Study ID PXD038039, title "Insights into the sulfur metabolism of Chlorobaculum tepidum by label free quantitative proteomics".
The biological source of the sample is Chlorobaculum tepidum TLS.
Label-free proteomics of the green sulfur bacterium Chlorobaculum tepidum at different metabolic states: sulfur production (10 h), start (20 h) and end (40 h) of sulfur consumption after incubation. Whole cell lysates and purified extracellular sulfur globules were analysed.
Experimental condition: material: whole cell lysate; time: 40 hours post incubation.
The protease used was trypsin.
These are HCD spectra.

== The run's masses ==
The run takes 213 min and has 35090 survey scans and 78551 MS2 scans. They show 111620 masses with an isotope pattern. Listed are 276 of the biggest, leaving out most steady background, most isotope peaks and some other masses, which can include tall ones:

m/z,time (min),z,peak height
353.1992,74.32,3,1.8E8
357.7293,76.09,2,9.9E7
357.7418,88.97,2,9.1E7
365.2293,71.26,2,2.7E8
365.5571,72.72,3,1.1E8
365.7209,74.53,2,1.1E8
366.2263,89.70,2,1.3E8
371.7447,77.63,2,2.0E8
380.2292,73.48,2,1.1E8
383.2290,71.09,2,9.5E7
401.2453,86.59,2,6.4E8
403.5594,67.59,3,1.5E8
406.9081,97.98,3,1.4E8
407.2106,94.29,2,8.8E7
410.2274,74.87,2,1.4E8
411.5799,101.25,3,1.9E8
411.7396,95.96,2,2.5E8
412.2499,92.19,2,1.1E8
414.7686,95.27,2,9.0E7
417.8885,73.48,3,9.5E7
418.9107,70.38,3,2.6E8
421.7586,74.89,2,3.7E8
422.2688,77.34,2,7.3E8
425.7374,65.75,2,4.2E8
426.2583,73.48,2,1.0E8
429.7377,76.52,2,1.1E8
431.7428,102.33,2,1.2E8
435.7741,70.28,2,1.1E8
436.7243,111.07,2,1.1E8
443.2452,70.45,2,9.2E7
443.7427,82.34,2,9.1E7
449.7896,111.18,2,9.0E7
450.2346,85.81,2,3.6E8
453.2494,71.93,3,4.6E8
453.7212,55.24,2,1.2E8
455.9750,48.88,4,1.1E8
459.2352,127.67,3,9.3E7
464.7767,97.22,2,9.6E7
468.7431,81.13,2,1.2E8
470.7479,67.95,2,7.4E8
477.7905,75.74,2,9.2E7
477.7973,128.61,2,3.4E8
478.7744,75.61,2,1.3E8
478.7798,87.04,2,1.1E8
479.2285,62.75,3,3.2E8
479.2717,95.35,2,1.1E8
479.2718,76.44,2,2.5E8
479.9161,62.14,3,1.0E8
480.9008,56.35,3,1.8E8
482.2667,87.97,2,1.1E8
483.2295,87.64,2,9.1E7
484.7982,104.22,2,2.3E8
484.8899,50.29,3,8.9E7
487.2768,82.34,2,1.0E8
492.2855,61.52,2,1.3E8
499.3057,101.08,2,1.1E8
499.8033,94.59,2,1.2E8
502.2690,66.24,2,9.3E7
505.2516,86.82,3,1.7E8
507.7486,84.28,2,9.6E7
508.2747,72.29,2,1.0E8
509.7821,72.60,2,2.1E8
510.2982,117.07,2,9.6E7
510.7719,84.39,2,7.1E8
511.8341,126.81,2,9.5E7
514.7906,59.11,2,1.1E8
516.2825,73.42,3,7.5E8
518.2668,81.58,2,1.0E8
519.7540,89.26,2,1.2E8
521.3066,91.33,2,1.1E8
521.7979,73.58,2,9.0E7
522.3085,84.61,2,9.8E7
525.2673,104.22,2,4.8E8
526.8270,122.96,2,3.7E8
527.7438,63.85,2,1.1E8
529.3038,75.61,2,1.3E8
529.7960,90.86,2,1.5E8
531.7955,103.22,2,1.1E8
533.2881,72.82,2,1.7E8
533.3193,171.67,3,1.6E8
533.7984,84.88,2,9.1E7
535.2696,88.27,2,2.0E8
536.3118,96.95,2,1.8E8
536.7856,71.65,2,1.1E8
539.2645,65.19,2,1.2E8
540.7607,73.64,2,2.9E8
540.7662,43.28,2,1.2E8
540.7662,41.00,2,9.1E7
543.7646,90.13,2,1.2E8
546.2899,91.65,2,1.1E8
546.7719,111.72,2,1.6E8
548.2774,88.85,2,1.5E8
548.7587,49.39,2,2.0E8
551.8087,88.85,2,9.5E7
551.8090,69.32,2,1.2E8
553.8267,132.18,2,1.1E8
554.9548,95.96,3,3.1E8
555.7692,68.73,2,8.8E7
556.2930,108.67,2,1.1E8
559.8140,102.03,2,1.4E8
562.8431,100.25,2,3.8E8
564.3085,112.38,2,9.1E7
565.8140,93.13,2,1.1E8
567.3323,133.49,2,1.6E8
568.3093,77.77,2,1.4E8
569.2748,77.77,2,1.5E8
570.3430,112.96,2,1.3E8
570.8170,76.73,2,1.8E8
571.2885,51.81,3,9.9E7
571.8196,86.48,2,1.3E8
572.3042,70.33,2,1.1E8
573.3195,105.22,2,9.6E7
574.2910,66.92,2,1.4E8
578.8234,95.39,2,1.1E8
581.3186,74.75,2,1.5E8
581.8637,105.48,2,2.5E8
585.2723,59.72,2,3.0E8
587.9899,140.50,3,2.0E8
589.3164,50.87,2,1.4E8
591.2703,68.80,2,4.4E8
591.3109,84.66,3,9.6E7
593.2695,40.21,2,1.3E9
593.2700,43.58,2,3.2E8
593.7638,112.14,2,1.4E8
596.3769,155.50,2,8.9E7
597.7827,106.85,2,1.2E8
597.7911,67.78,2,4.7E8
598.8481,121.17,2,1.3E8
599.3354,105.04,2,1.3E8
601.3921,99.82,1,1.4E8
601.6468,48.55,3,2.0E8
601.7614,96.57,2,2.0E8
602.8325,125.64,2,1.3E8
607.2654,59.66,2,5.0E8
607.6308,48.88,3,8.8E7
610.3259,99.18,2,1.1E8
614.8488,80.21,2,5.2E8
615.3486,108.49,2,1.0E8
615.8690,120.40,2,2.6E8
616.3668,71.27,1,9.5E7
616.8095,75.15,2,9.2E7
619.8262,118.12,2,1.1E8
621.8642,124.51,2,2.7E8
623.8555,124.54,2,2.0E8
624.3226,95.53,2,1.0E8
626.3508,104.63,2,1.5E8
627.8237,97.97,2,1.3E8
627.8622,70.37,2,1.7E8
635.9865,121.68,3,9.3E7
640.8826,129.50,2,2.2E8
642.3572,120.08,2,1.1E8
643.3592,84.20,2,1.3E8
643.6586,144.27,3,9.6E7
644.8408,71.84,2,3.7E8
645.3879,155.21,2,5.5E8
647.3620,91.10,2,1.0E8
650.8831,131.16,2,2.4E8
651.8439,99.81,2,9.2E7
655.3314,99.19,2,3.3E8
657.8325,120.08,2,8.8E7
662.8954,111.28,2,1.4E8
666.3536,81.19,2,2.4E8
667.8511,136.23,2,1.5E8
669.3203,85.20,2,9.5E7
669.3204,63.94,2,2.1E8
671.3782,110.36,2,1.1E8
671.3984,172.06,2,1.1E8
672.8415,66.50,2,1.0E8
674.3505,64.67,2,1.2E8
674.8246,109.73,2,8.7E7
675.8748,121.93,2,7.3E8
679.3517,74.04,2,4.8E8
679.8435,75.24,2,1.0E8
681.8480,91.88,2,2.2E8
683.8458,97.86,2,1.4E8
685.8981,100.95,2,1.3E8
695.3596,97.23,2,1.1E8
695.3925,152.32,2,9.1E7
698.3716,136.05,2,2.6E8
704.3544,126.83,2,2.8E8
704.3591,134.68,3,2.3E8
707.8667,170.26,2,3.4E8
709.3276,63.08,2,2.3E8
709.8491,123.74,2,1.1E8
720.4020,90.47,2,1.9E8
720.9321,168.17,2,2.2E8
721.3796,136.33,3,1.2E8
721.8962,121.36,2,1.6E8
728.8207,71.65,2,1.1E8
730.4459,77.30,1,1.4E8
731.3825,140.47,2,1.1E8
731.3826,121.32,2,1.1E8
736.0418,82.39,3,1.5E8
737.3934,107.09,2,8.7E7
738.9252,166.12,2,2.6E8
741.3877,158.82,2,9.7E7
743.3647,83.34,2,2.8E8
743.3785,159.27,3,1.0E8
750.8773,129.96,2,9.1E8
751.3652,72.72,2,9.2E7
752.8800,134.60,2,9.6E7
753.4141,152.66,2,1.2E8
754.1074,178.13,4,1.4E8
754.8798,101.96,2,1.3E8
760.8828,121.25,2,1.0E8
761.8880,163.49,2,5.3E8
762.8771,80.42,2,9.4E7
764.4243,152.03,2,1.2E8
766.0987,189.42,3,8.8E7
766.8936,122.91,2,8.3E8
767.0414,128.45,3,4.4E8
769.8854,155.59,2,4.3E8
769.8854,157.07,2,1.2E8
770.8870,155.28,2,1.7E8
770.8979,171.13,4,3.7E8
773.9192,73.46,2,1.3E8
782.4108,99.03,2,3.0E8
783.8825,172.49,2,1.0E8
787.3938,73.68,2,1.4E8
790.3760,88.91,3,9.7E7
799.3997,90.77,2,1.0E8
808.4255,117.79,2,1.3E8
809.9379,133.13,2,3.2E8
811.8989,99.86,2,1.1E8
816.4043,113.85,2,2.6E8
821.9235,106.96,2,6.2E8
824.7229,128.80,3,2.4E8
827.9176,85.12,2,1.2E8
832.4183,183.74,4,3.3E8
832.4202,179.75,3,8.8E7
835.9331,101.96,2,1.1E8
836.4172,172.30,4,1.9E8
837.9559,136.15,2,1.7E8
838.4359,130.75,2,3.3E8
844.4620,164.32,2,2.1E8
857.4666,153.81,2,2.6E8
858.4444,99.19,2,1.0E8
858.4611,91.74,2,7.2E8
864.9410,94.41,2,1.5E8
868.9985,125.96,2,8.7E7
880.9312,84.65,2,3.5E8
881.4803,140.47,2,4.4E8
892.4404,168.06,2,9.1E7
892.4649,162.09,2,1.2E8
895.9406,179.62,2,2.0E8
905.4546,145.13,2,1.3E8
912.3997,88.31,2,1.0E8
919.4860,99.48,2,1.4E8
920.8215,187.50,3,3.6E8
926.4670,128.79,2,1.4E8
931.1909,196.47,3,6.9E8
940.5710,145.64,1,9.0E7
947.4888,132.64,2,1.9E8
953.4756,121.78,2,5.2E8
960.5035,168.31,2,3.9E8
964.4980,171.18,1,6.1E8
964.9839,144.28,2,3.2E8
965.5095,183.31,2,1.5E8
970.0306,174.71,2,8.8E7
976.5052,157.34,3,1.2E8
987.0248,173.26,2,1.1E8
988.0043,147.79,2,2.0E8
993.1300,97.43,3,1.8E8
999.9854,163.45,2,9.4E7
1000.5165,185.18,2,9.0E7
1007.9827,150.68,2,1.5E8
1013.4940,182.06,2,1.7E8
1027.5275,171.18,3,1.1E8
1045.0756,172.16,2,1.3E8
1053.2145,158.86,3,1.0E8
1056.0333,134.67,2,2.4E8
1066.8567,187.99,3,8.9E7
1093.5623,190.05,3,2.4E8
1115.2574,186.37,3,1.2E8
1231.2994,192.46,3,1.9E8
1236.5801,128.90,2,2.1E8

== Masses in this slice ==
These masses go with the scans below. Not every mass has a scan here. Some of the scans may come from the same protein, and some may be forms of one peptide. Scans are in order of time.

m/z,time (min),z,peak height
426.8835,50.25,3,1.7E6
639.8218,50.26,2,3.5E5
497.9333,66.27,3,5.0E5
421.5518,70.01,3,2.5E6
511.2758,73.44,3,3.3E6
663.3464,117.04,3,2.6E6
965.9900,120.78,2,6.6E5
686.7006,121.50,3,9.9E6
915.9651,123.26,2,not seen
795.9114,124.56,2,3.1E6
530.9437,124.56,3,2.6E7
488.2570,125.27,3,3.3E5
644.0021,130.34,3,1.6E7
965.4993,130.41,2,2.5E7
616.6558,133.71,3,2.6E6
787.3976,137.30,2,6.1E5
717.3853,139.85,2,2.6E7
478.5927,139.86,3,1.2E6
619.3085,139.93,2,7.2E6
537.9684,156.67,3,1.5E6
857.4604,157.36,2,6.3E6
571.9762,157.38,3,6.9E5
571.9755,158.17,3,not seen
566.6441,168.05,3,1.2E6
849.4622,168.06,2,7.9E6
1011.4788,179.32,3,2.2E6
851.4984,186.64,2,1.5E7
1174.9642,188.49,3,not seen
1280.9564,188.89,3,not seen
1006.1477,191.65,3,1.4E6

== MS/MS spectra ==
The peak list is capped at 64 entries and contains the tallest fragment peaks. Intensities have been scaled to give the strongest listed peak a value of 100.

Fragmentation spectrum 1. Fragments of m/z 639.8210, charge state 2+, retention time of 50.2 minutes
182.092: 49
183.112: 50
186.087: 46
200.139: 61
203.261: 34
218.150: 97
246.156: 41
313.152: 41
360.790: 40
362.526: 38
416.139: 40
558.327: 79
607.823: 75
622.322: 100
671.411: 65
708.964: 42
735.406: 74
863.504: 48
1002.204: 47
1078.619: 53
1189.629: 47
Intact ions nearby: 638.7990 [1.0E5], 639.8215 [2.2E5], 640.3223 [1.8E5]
Assignments: 200.139 is y2-H2O, 218.150 is y2, 416.139 is b4, 558.327 is y6-CH4SO, 607.823 is parent-CH4SO++, 622.322 is y6, 671.411 is y7-CH4SO, 735.406 is y7, 863.504 is y8
Likeliest peptide: ADNDKLGM(+15.99)SLAK
Certainty: highly likely

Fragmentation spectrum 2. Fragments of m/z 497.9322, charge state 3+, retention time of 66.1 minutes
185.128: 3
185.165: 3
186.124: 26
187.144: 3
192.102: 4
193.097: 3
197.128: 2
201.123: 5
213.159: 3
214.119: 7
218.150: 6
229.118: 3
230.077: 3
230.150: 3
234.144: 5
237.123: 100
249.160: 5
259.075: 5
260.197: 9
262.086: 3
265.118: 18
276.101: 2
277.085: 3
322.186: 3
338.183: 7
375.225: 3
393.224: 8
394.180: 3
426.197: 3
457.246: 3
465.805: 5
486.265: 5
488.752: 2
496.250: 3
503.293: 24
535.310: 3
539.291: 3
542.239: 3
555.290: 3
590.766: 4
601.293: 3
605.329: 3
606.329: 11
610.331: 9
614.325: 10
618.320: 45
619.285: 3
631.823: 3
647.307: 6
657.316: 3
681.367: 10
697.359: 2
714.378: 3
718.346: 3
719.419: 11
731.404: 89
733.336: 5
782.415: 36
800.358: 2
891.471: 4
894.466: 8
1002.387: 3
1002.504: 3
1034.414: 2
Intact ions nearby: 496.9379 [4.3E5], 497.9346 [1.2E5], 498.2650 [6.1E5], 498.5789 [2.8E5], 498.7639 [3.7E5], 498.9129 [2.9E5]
Assignments: 201.123 is y2-NH3, 218.150 is y2, 230.150 is b2, 606.329 is y6, 631.823 is y12++, 719.419 is y7
Likeliest peptide: TKADNDKLGMSLAK
Certainty: highly likely
Probable second peptide in the scan: TYIDNTIR, charge 2, m/z 498.26; its peaks: 265.118 is b2, 503.293 is y4, 618.320 is y5, 731.404 is y6, 894.466 is y7

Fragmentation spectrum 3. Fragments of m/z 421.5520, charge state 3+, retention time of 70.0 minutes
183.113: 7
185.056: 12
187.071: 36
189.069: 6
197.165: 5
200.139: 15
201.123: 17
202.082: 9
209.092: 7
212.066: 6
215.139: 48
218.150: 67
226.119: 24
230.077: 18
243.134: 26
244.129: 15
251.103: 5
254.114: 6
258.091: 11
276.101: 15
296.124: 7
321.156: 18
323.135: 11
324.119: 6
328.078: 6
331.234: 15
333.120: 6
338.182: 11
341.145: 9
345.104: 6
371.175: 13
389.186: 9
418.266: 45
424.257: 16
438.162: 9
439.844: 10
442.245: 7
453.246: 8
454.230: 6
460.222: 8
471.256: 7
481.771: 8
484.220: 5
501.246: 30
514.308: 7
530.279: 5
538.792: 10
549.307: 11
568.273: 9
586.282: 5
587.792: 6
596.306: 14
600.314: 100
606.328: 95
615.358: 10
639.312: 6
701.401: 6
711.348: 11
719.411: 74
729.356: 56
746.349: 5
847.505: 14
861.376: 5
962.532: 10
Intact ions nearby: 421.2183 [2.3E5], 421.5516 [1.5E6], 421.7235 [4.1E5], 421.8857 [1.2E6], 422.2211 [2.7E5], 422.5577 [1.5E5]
Compared with scan 1, the neutral mass is about 15.99 Da lighter. Shared peaks include that scan's y2. Shifted by that mass: scan 1's y6 to 606.328, y7 to 719.411, y8 to 847.505.
Assignments: 187.071 is b2, 189.069 is GM internal, 200.139 is y2-H2O, 201.123 is y2-NH3, 202.082 is DN-CO internal, 218.150 is y2, 230.077 is DN internal, 244.129 is DK internal, 258.091 is GMS-H2O internal, 276.101 is GMS internal, 331.234 is y3, 345.104 is DND internal, 389.186 is LGMS internal, 418.266 is y4, 424.257 is y8++, 471.256 is NDKL internal, 481.771 is y9++, 530.279 is y10-NH3++, 538.792 is y10++, 549.307 is y5, 587.792 is y11-NH3++, 596.306 is y11++, 606.328 is y6, 639.312 is b6-H2O, 701.401 is y7-H2O, 719.411 is y7, 847.505 is y8, 962.532 is y9
Likeliest peptide: ADNDKLGMSLAK
Certainty: almost certain

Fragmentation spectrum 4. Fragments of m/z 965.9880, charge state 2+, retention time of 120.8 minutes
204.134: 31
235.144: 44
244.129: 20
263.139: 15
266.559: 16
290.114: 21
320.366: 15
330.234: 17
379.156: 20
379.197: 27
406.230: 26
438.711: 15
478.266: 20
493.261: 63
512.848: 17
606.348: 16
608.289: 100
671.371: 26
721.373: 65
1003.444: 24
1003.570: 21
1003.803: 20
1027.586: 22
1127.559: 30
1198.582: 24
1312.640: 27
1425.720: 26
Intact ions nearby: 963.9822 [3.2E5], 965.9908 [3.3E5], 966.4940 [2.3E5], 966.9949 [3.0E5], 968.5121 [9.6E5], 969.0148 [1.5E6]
Assignments: 204.134 is y2, 235.144 is a2, 244.129 is SGV internal, 263.139 is b2, 406.230 is y4, 493.261 is y5, 608.289 is y6, 721.373 is y7, 1127.559 is y11, 1312.640 is y13, 1425.720 is y14
Likeliest peptide: VYSGVLNAGSYVLN(+0.98)STTGK
Certainty: almost certain

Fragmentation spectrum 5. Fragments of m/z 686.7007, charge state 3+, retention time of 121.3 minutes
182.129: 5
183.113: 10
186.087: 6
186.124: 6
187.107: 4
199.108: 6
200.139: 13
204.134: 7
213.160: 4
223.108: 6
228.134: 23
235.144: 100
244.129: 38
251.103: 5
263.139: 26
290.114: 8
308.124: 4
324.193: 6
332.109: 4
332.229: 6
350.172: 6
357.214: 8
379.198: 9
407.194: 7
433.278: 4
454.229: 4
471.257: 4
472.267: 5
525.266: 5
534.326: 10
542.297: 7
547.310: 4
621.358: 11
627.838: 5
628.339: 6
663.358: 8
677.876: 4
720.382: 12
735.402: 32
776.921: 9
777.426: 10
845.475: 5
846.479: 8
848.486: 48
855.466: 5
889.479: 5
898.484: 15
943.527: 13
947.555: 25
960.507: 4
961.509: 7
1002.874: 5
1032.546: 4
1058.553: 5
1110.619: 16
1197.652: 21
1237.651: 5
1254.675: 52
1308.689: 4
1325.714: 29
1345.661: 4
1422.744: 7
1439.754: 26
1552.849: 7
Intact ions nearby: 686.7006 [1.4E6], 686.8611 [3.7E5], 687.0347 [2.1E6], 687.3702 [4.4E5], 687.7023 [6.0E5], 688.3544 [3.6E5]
Against scan 4, the neutral mass is about 127.12 Da heavier. Shared peaks include that scan's b2. Shifted by that mass: scan 4's y6 to 735.402 (y7 here), y7 to 848.486 (y8 here), y11 to 1254.675 (y12 here), y13 to 1439.754 (y14 here), y14 to 1552.849 (y15 here).
Assignments: 186.087 is NA internal, 186.124 is GK internal, 200.139 is LN-CO internal, 213.160 is VL internal, 223.108 is YS-CO internal, 228.134 is LN internal, 235.144 is a2, 244.129 is SGV internal, 251.103 is YS internal, 263.139 is b2, 290.114 is YSG-H2O internal, 308.124 is YSG internal, 332.229 is y3, 350.172 is b3, 357.214 is SGVL internal, 379.198 is a4, 407.194 is b4, 433.278 is y4, 534.326 is y5, 621.358 is y6, 627.838 is y12++, 628.339 is y12++ isotope, 663.358 is y13++, 720.382 is y14++, 735.402 is y7, 776.921 is y15++, 777.426 is y15++ isotope, 848.486 is y8, 889.479 is y18-H2O++, 898.484 is y18++, 947.555 is y9, 1110.619 is y10, 1197.652 is y11, 1237.651 is y12-NH3, 1254.675 is y12, 1308.689 is y13-NH3, 1325.714 is y13, 1439.754 is y14, 1552.849 is y15
Likeliest peptide: VYSGVLNAGSYVLNSTTGKK
Certainty: highly likely
Probable second peptide in the scan: VSEDPWIALSEK, charge 2, m/z 687.35; its peaks: 187.107 is b2, 547.310 is y5, 846.479 is y7, 943.527 is y8, 1058.553 is y9

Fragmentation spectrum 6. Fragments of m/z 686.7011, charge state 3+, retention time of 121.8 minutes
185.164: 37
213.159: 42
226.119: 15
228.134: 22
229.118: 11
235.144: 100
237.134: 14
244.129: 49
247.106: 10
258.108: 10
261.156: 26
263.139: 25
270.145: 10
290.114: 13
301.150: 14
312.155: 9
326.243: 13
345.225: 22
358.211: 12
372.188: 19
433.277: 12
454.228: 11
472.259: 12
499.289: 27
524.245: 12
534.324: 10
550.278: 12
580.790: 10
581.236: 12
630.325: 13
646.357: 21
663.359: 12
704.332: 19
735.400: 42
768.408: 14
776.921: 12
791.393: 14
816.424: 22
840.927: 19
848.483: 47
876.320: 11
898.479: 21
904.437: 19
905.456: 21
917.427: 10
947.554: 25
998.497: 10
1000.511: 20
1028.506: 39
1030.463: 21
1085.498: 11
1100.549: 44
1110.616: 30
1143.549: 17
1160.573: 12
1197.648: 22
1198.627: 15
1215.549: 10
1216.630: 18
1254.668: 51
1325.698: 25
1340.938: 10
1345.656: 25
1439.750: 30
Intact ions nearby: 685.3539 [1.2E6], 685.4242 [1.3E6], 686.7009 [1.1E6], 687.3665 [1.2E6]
Same precursor as scan 5. Shared peaks include that scan's y10, y11, y12, y13, y13++, y14, y15++ and y18++.
Assignments: 226.119 is SGV-H2O internal, 235.144 is a2, 244.129 is SGV internal, 263.139 is b2, 433.277 is y4, 534.324 is y5, 663.359 is y13++, 735.400 is y7, 768.408 is y15-NH3++, 776.921 is y15++, 848.483 is y8, 898.479 is y18++, 947.554 is y9, 1110.616 is y10, 1197.648 is y11, 1254.668 is y12, 1325.698 is y13, 1439.750 is y14
Likeliest peptide: VYSGVLNAGSYVLNSTTGKK
Certainty: almost certain

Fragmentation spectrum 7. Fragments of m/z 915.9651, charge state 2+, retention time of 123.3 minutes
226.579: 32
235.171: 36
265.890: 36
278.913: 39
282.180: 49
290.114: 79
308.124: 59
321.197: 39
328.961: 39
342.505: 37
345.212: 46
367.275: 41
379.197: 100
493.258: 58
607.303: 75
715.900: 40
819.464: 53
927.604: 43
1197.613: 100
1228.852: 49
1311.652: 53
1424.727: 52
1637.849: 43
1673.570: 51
Assignments: 290.114 is b3-H2O, 308.124 is b3, 493.258 is y5, 607.303 is y6, 819.464 is y8, 1197.613 is y12, 1311.652 is y13, 1424.727 is y14
Likeliest peptide: YSGVLNAGSYVLNSTTGK
Certainty: highly likely

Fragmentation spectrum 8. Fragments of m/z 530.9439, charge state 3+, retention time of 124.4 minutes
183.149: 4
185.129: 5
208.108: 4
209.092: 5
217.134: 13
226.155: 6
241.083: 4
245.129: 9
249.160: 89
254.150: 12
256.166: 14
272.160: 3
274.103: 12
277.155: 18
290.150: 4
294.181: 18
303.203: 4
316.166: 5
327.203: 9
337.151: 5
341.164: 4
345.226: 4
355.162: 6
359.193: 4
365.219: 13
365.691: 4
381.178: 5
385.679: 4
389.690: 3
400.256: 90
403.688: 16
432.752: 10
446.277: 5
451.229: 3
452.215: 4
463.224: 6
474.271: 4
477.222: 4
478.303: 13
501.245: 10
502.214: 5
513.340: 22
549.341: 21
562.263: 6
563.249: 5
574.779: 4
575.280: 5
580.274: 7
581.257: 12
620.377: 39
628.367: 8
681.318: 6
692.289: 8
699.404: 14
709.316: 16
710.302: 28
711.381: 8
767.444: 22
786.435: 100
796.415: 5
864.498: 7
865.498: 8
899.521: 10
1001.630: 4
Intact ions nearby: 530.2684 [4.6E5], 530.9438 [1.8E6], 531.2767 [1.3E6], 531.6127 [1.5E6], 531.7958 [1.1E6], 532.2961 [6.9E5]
Assignments: 208.108 is b2-H2O, 209.092 is b2-NH3, 256.166 is AAL internal, 277.155 is y2-NH3, 290.150 is FAA internal, 294.181 is y2, 316.166 is PFA internal, 327.203 is AALA internal, 355.162 is b6-H2O++, 365.219 is y3, 403.688 is b7-H2O++, 432.752 is y8++, 451.229 is b4-H2O, 452.215 is b4-NH3, 477.222 is b8-H2O++, 478.303 is y4, 502.214 is KDEE internal, 549.341 is y5, 580.274 is b5-H2O, 581.257 is b5-NH3, 620.377 is y6, 709.316 is b6-H2O, 710.302 is b6-NH3, 767.444 is y7, 864.498 is y8
Likeliest peptide: QPKDEEPFAALAFK
Certainty: almost certain

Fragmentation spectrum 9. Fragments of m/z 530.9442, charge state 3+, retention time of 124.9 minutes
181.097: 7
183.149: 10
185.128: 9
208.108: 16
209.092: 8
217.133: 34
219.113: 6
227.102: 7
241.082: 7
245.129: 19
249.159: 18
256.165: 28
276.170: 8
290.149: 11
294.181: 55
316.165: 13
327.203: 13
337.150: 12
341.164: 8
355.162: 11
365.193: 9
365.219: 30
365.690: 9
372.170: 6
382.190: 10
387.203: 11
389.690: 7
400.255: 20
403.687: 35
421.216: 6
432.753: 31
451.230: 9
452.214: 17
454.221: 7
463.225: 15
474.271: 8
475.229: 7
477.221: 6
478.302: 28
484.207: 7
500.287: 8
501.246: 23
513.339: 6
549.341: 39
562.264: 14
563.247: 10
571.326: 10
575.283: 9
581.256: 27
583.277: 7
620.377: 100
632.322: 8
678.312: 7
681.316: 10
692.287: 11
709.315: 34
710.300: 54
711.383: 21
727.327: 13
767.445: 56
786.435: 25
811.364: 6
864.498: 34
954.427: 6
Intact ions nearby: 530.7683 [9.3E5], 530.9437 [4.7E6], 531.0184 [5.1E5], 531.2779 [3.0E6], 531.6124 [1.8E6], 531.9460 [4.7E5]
The same precursor as scan 8. The peaks in common include that scan's y2, y3, y4, y5, y6, y7, y8 and y8++.
Assignments: 185.128 is AL internal, 208.108 is b2-H2O, 209.092 is b2-NH3, 217.133 is PF-CO internal, 219.113 is FA internal, 227.102 is EP internal, 245.129 is PF internal, 256.165 is AAL internal, 276.170 is y2-H2O, 290.149 is FAA internal, 294.181 is y2, 316.165 is PFA internal, 327.203 is AALA internal, 355.162 is b6-H2O++, 365.219 is y3, 387.203 is PFAA internal, 403.687 is b7-H2O++, 432.753 is y8++, 451.230 is b4-H2O, 452.214 is b4-NH3, 477.221 is b8-H2O++, 478.302 is y4, 500.287 is PFAAL internal, 549.341 is y5, 571.326 is PFAALA internal, 581.256 is b5-NH3, 620.377 is y6, 709.315 is b6-H2O, 710.300 is b6-NH3, 727.327 is b6, 767.445 is y7, 864.498 is y8, 954.427 is b8-NH3
Likeliest peptide: QPKDEEPFAALAFK
Certainty: almost certain

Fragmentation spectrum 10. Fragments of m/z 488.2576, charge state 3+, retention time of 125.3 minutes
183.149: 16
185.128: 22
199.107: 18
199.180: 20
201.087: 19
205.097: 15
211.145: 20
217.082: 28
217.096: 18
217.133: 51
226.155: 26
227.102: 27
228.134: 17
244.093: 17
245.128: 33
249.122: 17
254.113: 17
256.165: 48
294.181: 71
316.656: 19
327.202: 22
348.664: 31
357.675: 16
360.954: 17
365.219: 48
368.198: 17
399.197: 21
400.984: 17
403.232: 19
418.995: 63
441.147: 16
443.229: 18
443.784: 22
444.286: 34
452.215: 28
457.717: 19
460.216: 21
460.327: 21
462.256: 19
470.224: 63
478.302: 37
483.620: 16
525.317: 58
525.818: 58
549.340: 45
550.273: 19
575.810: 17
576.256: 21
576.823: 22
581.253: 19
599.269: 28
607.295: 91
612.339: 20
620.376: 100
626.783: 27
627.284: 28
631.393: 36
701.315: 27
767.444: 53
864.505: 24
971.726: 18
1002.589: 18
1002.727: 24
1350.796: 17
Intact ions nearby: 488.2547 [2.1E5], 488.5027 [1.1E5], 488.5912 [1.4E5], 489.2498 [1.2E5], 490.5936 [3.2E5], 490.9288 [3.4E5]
Relative to scan 8, this peptide measures about 128.06 Da lighter. Shared peaks include scan 8's y2, y3, y4, y5, y6, y7 and y8.
Assignments: 226.155 is b2, 227.102 is b4-NH3++, 256.165 is AAL internal, 294.181 is y2, 327.202 is AALA internal, 348.664 is b6++, 365.219 is y3, 403.232 is FAAL internal, 452.215 is b4-H2O, 457.717 is b8++, 470.224 is b4, 478.302 is y4, 549.340 is y5, 581.253 is b5-H2O, 599.269 is b5, 620.376 is y6, 767.444 is y7, 864.505 is y8
Likeliest peptide: PKDEEPFAALAFK
Certainty: almost certain

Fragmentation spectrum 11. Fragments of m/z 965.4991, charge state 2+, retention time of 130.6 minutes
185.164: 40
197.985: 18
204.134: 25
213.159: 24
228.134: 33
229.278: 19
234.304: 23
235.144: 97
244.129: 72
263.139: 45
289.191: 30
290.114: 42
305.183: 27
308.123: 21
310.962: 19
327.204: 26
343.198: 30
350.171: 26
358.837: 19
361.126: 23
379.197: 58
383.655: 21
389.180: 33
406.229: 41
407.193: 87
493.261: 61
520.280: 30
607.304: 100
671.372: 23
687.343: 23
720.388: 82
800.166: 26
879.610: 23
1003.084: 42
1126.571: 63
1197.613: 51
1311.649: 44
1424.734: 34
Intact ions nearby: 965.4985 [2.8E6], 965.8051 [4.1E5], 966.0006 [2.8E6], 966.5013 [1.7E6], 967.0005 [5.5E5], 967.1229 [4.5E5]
Against scan 4, this peptide measures about 0.98 Da lighter. Recurring here: scan 4's b2, y2, y4 and y5. Shifted by that mass: that scan's y6 to 607.304, y7 to 720.388, y11 to 1126.571, y13 to 1311.649, y14 to 1424.734.
Assignments: 185.164 is VL-CO internal, 204.134 is y2, 213.159 is VL internal, 228.134 is LN internal, 235.144 is a2, 244.129 is SGV internal, 263.139 is b2, 290.114 is YSG-H2O internal, 305.183 is y3, 308.123 is YSG internal, 327.204 is VLN internal, 350.171 is b3, 379.197 is a4, 389.180 is b4-H2O, 406.229 is y4, 407.193 is b4, 493.261 is y5, 607.304 is y6, 720.388 is y7, 1126.571 is y11, 1197.613 is y12, 1311.649 is y13, 1424.734 is y14
Likeliest peptide: VYSGVLNAGSYVLNSTTGK
Certainty: almost certain

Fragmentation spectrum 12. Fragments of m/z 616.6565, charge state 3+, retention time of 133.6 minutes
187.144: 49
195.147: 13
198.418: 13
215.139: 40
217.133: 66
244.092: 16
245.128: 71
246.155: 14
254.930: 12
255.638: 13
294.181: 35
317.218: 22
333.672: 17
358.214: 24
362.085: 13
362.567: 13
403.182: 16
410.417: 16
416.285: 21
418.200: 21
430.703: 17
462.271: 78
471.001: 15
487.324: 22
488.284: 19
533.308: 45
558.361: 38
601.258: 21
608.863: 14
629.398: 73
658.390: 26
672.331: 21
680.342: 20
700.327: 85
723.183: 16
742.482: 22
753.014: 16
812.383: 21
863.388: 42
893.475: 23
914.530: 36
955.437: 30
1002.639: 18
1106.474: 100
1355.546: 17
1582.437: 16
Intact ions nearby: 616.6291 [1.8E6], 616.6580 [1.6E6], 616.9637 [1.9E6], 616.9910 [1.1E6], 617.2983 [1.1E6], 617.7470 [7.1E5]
Assignments: 244.092 is AGD internal, 317.218 is y3, 416.285 is y4, 487.324 is y5, 558.361 is y6, 601.258 is b5, 629.398 is y7, 672.331 is a6, 700.327 is b6, 742.482 is y8, 863.388 is b7, 914.530 is y10, 1106.474 is b10
Likeliest peptide: EERDAVYAGDIAAAVGLK
Certainty: almost certain

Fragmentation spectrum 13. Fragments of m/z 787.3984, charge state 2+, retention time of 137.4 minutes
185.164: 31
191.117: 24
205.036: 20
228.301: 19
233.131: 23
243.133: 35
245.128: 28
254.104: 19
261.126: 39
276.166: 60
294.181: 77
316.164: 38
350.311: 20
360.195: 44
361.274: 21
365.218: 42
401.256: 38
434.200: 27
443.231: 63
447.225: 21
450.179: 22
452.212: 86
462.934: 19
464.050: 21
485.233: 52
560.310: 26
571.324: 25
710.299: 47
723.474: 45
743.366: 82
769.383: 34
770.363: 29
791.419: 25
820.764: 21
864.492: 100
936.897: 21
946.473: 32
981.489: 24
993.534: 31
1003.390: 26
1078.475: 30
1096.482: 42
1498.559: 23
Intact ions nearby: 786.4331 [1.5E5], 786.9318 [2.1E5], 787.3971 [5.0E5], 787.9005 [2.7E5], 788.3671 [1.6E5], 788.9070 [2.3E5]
Against scan 8, the neutral mass is about 17.03 Da lighter. The peaks in common include that scan's y2, y3 and y8.
Assignments: 294.181 is y2, 316.164 is PFA internal, 365.218 is y3, 434.200 is b4-H2O, 452.212 is b4, 571.324 is PFAALA internal, 710.299 is b6, 864.492 is y8, 993.534 is y9, 1078.475 is b10-H2O, 1096.482 is b10
Likeliest peptide: (-17.03)-QPKDEEPFAALAFK
Certainty: highly likely

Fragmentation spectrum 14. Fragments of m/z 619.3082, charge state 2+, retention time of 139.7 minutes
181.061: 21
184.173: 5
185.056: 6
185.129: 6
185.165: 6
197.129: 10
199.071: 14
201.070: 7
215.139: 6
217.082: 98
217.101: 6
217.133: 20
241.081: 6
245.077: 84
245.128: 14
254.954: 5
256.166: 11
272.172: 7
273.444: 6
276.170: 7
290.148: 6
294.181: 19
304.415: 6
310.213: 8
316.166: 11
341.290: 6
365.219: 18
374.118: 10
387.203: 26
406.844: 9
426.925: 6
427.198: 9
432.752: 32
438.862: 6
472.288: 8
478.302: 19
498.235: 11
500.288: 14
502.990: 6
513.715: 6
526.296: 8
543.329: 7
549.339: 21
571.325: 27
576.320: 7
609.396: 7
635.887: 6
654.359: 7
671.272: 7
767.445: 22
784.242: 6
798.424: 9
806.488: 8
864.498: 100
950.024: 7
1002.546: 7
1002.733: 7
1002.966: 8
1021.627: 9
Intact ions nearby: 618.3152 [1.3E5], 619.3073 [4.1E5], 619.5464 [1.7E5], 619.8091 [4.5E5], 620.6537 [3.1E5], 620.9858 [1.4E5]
Against scan 10, this peptide measures about 225.15 Da lighter. Recurring here: scan 10's y2, y3, y4, y5, y7 and y8. Moved by the same mass: that scan's b4 to 245.077 (b2 here), b5 to 374.118 (b3 here).
Assignments: 185.129 is AL internal, 217.082 is a2, 217.133 is PF-CO internal, 245.077 is b2, 245.128 is PF internal, 256.166 is AAL internal, 276.170 is y2-H2O, 290.148 is FAA internal, 294.181 is y2, 316.166 is PFA internal, 365.219 is y3, 374.118 is b3, 387.203 is PFAA internal, 432.752 is y8++, 478.302 is y4, 500.288 is PFAAL internal, 549.339 is y5, 571.325 is PFAALA internal, 671.272 is b6-H2O, 767.445 is y7, 864.498 is y8
Likeliest peptide: DEEPFAALAFK
Certainty: almost certain

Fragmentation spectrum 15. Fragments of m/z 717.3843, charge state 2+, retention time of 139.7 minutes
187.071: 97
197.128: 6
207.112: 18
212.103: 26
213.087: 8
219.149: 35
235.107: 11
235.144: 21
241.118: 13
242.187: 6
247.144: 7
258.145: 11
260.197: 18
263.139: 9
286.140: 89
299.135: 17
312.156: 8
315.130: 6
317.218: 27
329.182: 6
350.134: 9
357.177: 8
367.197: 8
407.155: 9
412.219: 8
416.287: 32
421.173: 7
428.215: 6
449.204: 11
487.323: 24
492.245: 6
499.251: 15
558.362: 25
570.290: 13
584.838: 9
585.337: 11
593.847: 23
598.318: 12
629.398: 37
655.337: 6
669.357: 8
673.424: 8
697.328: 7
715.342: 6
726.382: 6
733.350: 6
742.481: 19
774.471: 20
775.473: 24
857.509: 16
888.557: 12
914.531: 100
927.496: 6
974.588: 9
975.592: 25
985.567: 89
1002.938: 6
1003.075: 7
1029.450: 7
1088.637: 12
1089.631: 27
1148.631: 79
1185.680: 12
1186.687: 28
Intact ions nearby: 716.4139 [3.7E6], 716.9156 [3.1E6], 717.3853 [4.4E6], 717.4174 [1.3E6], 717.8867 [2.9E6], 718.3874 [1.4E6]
Relative to scan 12, the neutral mass is about 414.19 Da lighter. Recurring here: scan 12's y3, y4, y5, y6, y7, y8 and y10. Moved by the same mass: scan 12's b6 to 286.140 (b3 here), b7 to 449.204 (b4 here).
Assignments: 187.071 is b2, 207.112 is YA-CO internal, 235.107 is YA internal, 235.144 is VY-CO internal, 242.187 is y2-H2O, 258.145 is a3, 260.197 is y2, 263.139 is VY internal, 286.140 is b3, 317.218 is y3, 357.177 is AGDI internal, 407.155 is YAGD internal, 416.287 is y4, 449.204 is b4, 487.323 is y5, 558.362 is y6, 629.398 is y7, 742.481 is y8, 857.509 is y9, 914.531 is y10, 985.567 is y11, 1148.631 is y12
Likeliest peptide: DAVYAGDIAAAVGLK
Certainty: almost certain
Probable second peptide in the scan: VFPNSLTNSLVLK, charge 2, m/z 716.41; its peaks: 247.144 is b2, 673.424 is y6, 774.471 is y7, 974.588 is y9, 1088.637 is y10, 1185.680 is y11

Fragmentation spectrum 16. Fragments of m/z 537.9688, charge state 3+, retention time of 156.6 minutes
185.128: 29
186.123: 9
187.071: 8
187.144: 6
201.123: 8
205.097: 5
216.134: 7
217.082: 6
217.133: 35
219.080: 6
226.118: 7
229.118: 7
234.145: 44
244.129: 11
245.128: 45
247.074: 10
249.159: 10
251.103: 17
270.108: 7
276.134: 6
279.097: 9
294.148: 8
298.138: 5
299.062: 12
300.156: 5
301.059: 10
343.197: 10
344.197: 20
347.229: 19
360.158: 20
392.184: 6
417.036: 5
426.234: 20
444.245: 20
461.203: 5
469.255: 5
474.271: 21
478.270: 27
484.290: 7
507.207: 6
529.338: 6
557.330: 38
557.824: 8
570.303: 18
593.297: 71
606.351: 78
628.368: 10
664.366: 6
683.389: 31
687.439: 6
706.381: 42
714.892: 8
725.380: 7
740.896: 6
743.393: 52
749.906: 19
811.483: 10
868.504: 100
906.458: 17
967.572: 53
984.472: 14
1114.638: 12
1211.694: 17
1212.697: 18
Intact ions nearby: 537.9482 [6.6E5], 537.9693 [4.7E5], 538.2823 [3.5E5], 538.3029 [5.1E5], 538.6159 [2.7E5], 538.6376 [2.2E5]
Assignments: 185.128 is b2, 344.197 is PFV internal, 360.158 is DPF internal, 461.203 is TDPF internal, 469.255 is y3, 484.290 is y8++, 557.824 is y9++, 570.303 is y4, 606.351 is y10++, 683.389 is y5, 740.896 is y13-H2O++, 749.906 is y13++, 811.483 is y6, 868.504 is y7, 967.572 is y8, 1114.638 is y9, 1211.694 is y10, 1212.697 is y10 isotope
Likeliest peptide: IATDPFVGKLTFFR
Certainty: almost certain
Probable second peptide in the scan: KDVTIADYLDMISK, charge 3, m/z 537.95; its peaks: 234.145 is y2, 244.129 is b2, 343.197 is b3, 347.229 is y3, 444.245 is b4, 478.270 is y4, 557.330 is b5, 593.297 is y5, 628.368 is b6, 706.381 is y6, 743.393 is b7, 906.458 is b8, 984.472 is y8

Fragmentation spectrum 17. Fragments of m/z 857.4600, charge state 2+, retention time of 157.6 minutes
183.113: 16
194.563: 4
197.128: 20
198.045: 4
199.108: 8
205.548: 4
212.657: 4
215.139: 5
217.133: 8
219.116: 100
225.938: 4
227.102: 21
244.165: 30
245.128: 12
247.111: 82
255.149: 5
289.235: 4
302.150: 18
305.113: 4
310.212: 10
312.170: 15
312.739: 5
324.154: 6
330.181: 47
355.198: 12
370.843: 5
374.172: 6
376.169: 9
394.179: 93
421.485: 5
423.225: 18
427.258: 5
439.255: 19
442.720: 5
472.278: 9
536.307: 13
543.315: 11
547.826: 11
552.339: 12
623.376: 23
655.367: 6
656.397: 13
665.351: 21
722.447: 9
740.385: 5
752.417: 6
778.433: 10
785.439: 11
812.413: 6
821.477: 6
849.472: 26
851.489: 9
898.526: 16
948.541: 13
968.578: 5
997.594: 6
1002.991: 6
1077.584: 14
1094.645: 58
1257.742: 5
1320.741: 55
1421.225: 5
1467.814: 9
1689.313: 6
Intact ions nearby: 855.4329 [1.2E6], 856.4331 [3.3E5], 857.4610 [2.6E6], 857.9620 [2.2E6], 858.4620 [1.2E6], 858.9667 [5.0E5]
Assignments: 183.113 is b2-CH4SO, 197.128 is PV internal, 199.108 is PE-CO internal, 217.133 is FP-CO internal, 219.116 is a2, 227.102 is PE internal, 244.165 is y2, 245.128 is FP internal, 247.111 is b2, 310.212 is PVI internal, 324.154 is PEP internal, 330.181 is b3-CH4SO, 355.198 is y3-H2O, 374.172 is FPE internal, 376.169 is b3-H2O, 394.179 is b3, 423.225 is PEPV internal, 427.258 is IEIA internal, 439.255 is EPVI internal, 472.278 is y4, 536.307 is PEPVI internal, 543.315 is y5, 547.826 is y10++, 552.339 is PVIEI internal, 623.376 is PVIEIA internal, 656.397 is y6, 665.351 is PEPVIE internal, 785.439 is y7, 898.526 is y8, 997.594 is y9, 1094.645 is y10, 1320.741 is y12, 1467.814 is y13
Likeliest peptide: M(+15.99)VFPEPVIEIAVEPK
Certainty: almost certain

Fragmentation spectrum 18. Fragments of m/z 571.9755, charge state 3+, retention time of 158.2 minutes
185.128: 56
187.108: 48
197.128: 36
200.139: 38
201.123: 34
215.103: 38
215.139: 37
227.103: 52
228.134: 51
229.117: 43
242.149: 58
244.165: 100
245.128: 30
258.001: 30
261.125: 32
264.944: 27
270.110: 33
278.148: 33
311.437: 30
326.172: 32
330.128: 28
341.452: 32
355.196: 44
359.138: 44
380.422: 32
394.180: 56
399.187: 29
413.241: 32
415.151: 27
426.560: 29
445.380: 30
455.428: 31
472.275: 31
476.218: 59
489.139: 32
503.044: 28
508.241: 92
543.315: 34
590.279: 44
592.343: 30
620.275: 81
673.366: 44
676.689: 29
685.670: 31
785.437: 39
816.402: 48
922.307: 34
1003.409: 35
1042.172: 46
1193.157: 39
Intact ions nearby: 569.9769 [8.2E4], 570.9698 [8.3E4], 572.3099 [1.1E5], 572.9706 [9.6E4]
The same neutral mass as scan 17, in a different charge state. The peaks in common include that scan's b3, y2, y4, y5 and y7.
Assignments: 187.108 is y3++, 244.165 is y2, 326.172 is EPV internal, 355.196 is y3-H2O, 394.180 is b3, 413.241 is EIAV internal, 472.275 is y4, 543.315 is y5, 620.275 is b5, 785.437 is y7, 816.402 is b7
Likeliest peptide: M(+15.99)VFPEPVIEIAVEPK
Certainty: almost certain

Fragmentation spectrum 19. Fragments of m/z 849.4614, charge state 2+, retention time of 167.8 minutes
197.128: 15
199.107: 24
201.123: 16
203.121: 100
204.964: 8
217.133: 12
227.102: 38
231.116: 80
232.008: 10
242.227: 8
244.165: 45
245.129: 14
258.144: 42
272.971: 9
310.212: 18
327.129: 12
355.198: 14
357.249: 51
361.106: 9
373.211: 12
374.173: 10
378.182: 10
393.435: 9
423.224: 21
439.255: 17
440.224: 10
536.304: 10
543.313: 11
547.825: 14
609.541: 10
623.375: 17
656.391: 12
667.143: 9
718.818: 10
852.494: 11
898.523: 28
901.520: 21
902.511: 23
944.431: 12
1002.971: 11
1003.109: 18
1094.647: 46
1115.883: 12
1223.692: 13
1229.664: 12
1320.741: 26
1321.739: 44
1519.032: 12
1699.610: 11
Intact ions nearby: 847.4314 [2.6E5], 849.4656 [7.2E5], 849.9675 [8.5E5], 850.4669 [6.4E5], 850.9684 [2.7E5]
Relative to scan 18, the neutral mass is about 16.00 Da lighter. The peaks in common include that scan's y2 and y5. Shifted by that mass: scan 18's b3 to 378.182.
Assignments: 197.128 is PV internal, 199.107 is PE-CO internal, 203.121 is a2, 217.133 is FP-CO internal, 227.102 is PE internal, 231.116 is b2, 244.165 is y2, 245.129 is FP internal, 310.212 is PVI internal, 355.198 is y3-H2O, 373.211 is y3, 374.173 is FPE internal, 378.182 is b3, 423.224 is PEPV internal, 439.255 is EPVI internal, 536.304 is PEPVI internal, 543.313 is y5, 547.825 is y10++, 623.375 is PVIEIA internal, 656.391 is y6, 898.523 is y8, 1094.647 is y10, 1223.692 is y11, 1320.741 is y12
Likeliest peptide: MVFPEPVIEIAVEPK
Certainty: almost certain

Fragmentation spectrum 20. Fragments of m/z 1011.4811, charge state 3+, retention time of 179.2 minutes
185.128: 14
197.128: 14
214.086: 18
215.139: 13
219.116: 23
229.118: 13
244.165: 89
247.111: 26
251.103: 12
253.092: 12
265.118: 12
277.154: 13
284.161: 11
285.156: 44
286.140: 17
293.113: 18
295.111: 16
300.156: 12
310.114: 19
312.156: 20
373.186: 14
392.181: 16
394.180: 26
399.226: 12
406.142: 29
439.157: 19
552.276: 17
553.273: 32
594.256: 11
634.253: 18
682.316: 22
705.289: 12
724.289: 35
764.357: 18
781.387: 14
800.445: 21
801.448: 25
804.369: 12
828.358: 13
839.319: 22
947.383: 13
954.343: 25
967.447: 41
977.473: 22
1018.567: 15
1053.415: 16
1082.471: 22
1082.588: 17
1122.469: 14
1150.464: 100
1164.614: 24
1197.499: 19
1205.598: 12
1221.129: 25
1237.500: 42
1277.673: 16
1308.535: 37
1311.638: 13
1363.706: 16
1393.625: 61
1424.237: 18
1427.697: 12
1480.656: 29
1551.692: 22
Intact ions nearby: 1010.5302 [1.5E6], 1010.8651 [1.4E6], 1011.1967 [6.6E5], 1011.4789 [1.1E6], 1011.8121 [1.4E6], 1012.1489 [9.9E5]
Assignments: 244.165 is y2, 284.161 is SPV internal, 285.156 is b3, 286.140 is DAV internal, 300.156 is LDA internal, 310.114 is GHD internal, 312.156 is PVD internal, 392.181 is IDY internal, 399.226 is LDAV internal, 439.157 is EGHD internal, 553.273 is y5, 682.316 is y6, 764.357 is y7-NH3, 781.387 is y7, 967.447 is y9, 977.473 is b9, 1082.471 is y10, 1197.499 is y11, 1205.598 is b11, 1393.625 is y13, 1480.656 is y14, 1551.692 is y15
Likeliest peptide: GVQFM(+15.99)LDAVIDYLASPVDDGEVEGHDPK
Certainty: highly likely

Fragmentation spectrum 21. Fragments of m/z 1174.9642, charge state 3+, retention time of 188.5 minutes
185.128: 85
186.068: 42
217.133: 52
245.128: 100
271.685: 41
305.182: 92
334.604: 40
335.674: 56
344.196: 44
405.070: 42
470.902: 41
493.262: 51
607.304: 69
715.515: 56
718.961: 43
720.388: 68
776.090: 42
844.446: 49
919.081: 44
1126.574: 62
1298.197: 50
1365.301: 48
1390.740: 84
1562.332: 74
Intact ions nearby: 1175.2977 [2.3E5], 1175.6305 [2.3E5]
Relative to scan 11, this peptide measures about 1592.89 Da heavier. Shared peaks include scan 11's y3, y5, y6, y7 and y11.
Assignments: 185.128 is b2, 305.182 is y3, 344.196 is PFV internal, 493.262 is y5, 607.304 is y6, 720.388 is y7, 1126.574 is y11
Likeliest peptide: IATDPFVGKLTFFRVYSGVLNAGSYVLNSTTGK
Certainty: about even

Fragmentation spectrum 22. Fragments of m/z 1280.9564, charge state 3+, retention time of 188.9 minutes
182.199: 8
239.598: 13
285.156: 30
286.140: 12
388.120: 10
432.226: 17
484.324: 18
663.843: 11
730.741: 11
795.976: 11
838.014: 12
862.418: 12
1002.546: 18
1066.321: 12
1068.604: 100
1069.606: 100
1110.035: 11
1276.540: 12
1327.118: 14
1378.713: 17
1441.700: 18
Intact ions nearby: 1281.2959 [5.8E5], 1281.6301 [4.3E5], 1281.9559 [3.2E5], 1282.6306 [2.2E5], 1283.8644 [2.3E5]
Assignments: 285.156 is b3, 286.140 is DAV internal, 432.226 is b4, 484.324 is y4, 862.418 is b8, 1068.604 is y9, 1069.606 is y9 isotope
Likeliest peptide: GVQFMLDAVIDYLASPVDDGEVEGHDPKTEEPIVR
Certainty: about even

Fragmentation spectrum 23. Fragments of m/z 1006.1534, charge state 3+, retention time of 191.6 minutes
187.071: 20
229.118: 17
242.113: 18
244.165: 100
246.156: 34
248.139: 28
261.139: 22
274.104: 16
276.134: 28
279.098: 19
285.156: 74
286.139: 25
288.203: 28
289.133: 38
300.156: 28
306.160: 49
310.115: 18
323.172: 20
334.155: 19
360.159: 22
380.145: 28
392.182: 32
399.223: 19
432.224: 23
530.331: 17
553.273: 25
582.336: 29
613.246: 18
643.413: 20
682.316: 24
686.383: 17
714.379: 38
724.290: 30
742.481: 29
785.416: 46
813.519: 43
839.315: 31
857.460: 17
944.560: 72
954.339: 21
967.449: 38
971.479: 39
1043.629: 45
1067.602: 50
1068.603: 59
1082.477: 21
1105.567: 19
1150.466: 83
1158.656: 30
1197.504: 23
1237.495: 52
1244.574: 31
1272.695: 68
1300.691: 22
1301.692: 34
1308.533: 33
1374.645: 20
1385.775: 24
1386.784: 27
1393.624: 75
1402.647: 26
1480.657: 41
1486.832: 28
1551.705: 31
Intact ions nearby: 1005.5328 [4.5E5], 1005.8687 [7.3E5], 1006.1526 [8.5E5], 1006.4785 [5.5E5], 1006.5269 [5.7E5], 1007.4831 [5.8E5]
Against scan 20, the neutral mass is about 15.98 Da lighter. The peaks in common include scan 20's y5, y6, y9, y10, y11, y13, y14 and y15.
Assignments: 244.165 is y2, 285.156 is b3, 286.139 is DAV internal, 300.156 is LDA internal, 310.115 is GHD internal, 360.159 is MLD internal, 392.182 is IDY internal, 399.223 is LDAV internal, 432.224 is b4, 553.273 is y5, 613.246 is PVDDGE internal, 682.316 is y6, 967.449 is y9, 1082.477 is y10, 1197.504 is y11, 1393.624 is y13, 1480.657 is y14, 1551.705 is y15
Likeliest peptide: GVQFMLDAVIDYLASPVDDGEVEGHDPK
Certainty: highly likely
Probable second peptide in the scan: SRDELLAGESGESAQTLNDVMAVLLELR, charge 3, m/z 1006.18; its peaks: 288.203 is y2, 530.331 is y4, 643.413 is y5, 714.379 is b6, 742.481 is y6, 785.416 is b7, 813.519 is y7, 944.560 is y8, 971.479 is b9, 1043.629 is y9, 1158.656 is y10, 1244.574 is b12, 1272.695 is y11, 1385.775 is y12, 1402.647 is b14, 1486.832 is y13

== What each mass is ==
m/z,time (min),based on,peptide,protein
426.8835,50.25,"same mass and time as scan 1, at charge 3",ADNDKLGM(+15.99)SLAK,fusA-1
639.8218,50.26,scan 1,ADNDKLGM(+15.99)SLAK,fusA-1
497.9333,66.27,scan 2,TKADNDKLGMSLAK,fusA-1
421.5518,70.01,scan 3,ADNDKLGMSLAK,fusA-1
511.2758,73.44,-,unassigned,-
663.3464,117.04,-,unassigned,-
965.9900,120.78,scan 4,VYSGVLNAGSYVLN(+0.98)STTGK,fusA-1
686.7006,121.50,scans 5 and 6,VYSGVLNAGSYVLNSTTGKK,fusA-1
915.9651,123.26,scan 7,YSGVLNAGSYVLNSTTGK,fusA-1
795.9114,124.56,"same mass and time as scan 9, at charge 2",QPKDEEPFAALAFK,fusA-1
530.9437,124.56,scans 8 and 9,QPKDEEPFAALAFK,fusA-1
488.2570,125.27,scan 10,PKDEEPFAALAFK,fusA-1
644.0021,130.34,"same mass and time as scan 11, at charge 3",VYSGVLNAGSYVLNSTTGK,fusA-1
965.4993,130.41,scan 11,VYSGVLNAGSYVLNSTTGK,fusA-1
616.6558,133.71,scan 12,EERDAVYAGDIAAAVGLK,fusA-1
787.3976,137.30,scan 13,(-17.03)-QPKDEEPFAALAFK,fusA-1
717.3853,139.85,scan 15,DAVYAGDIAAAVGLK,fusA-1
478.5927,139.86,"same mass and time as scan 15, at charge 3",DAVYAGDIAAAVGLK,fusA-1
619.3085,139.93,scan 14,DEEPFAALAFK,fusA-1
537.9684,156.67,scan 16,IATDPFVGKLTFFR,fusA-1
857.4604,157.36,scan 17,M(+15.99)VFPEPVIEIAVEPK,fusA-1
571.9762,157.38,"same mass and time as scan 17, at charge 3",M(+15.99)VFPEPVIEIAVEPK,fusA-1
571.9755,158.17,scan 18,M(+15.99)VFPEPVIEIAVEPK,fusA-1
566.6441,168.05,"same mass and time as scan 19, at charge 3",MVFPEPVIEIAVEPK,fusA-1
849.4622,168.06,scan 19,MVFPEPVIEIAVEPK,fusA-1
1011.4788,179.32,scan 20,GVQFM(+15.99)LDAVIDYLASPVDDGEVEGHDPK,fusA-1
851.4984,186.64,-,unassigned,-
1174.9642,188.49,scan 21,IATDPFVGKLTFFRVYSGVLNAGSYVLNSTTGK (uncertain),"fusA-1, if the peptide is right"
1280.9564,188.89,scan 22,GVQFMLDAVIDYLASPVDDGEVEGHDPKTEEPIVR (uncertain),"fusA-1, if the peptide is right"
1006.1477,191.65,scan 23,GVQFMLDAVIDYLASPVDDGEVEGHDPK,fusA-1

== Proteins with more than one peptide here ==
- Scans 1, 2, 3, 4, 5, 6, 7, 8, 9, 10, 11, 12, 13, 14, 15, 16, 17, 18, 19, 20 and 23: 13 peptides of Elongation factor G (fusA-1, Q8KAG9). These scans cover residues 275-302, 310-357, 372-389 and 409-437 of its 704 residues. Scans 21 and 22 may belong here too.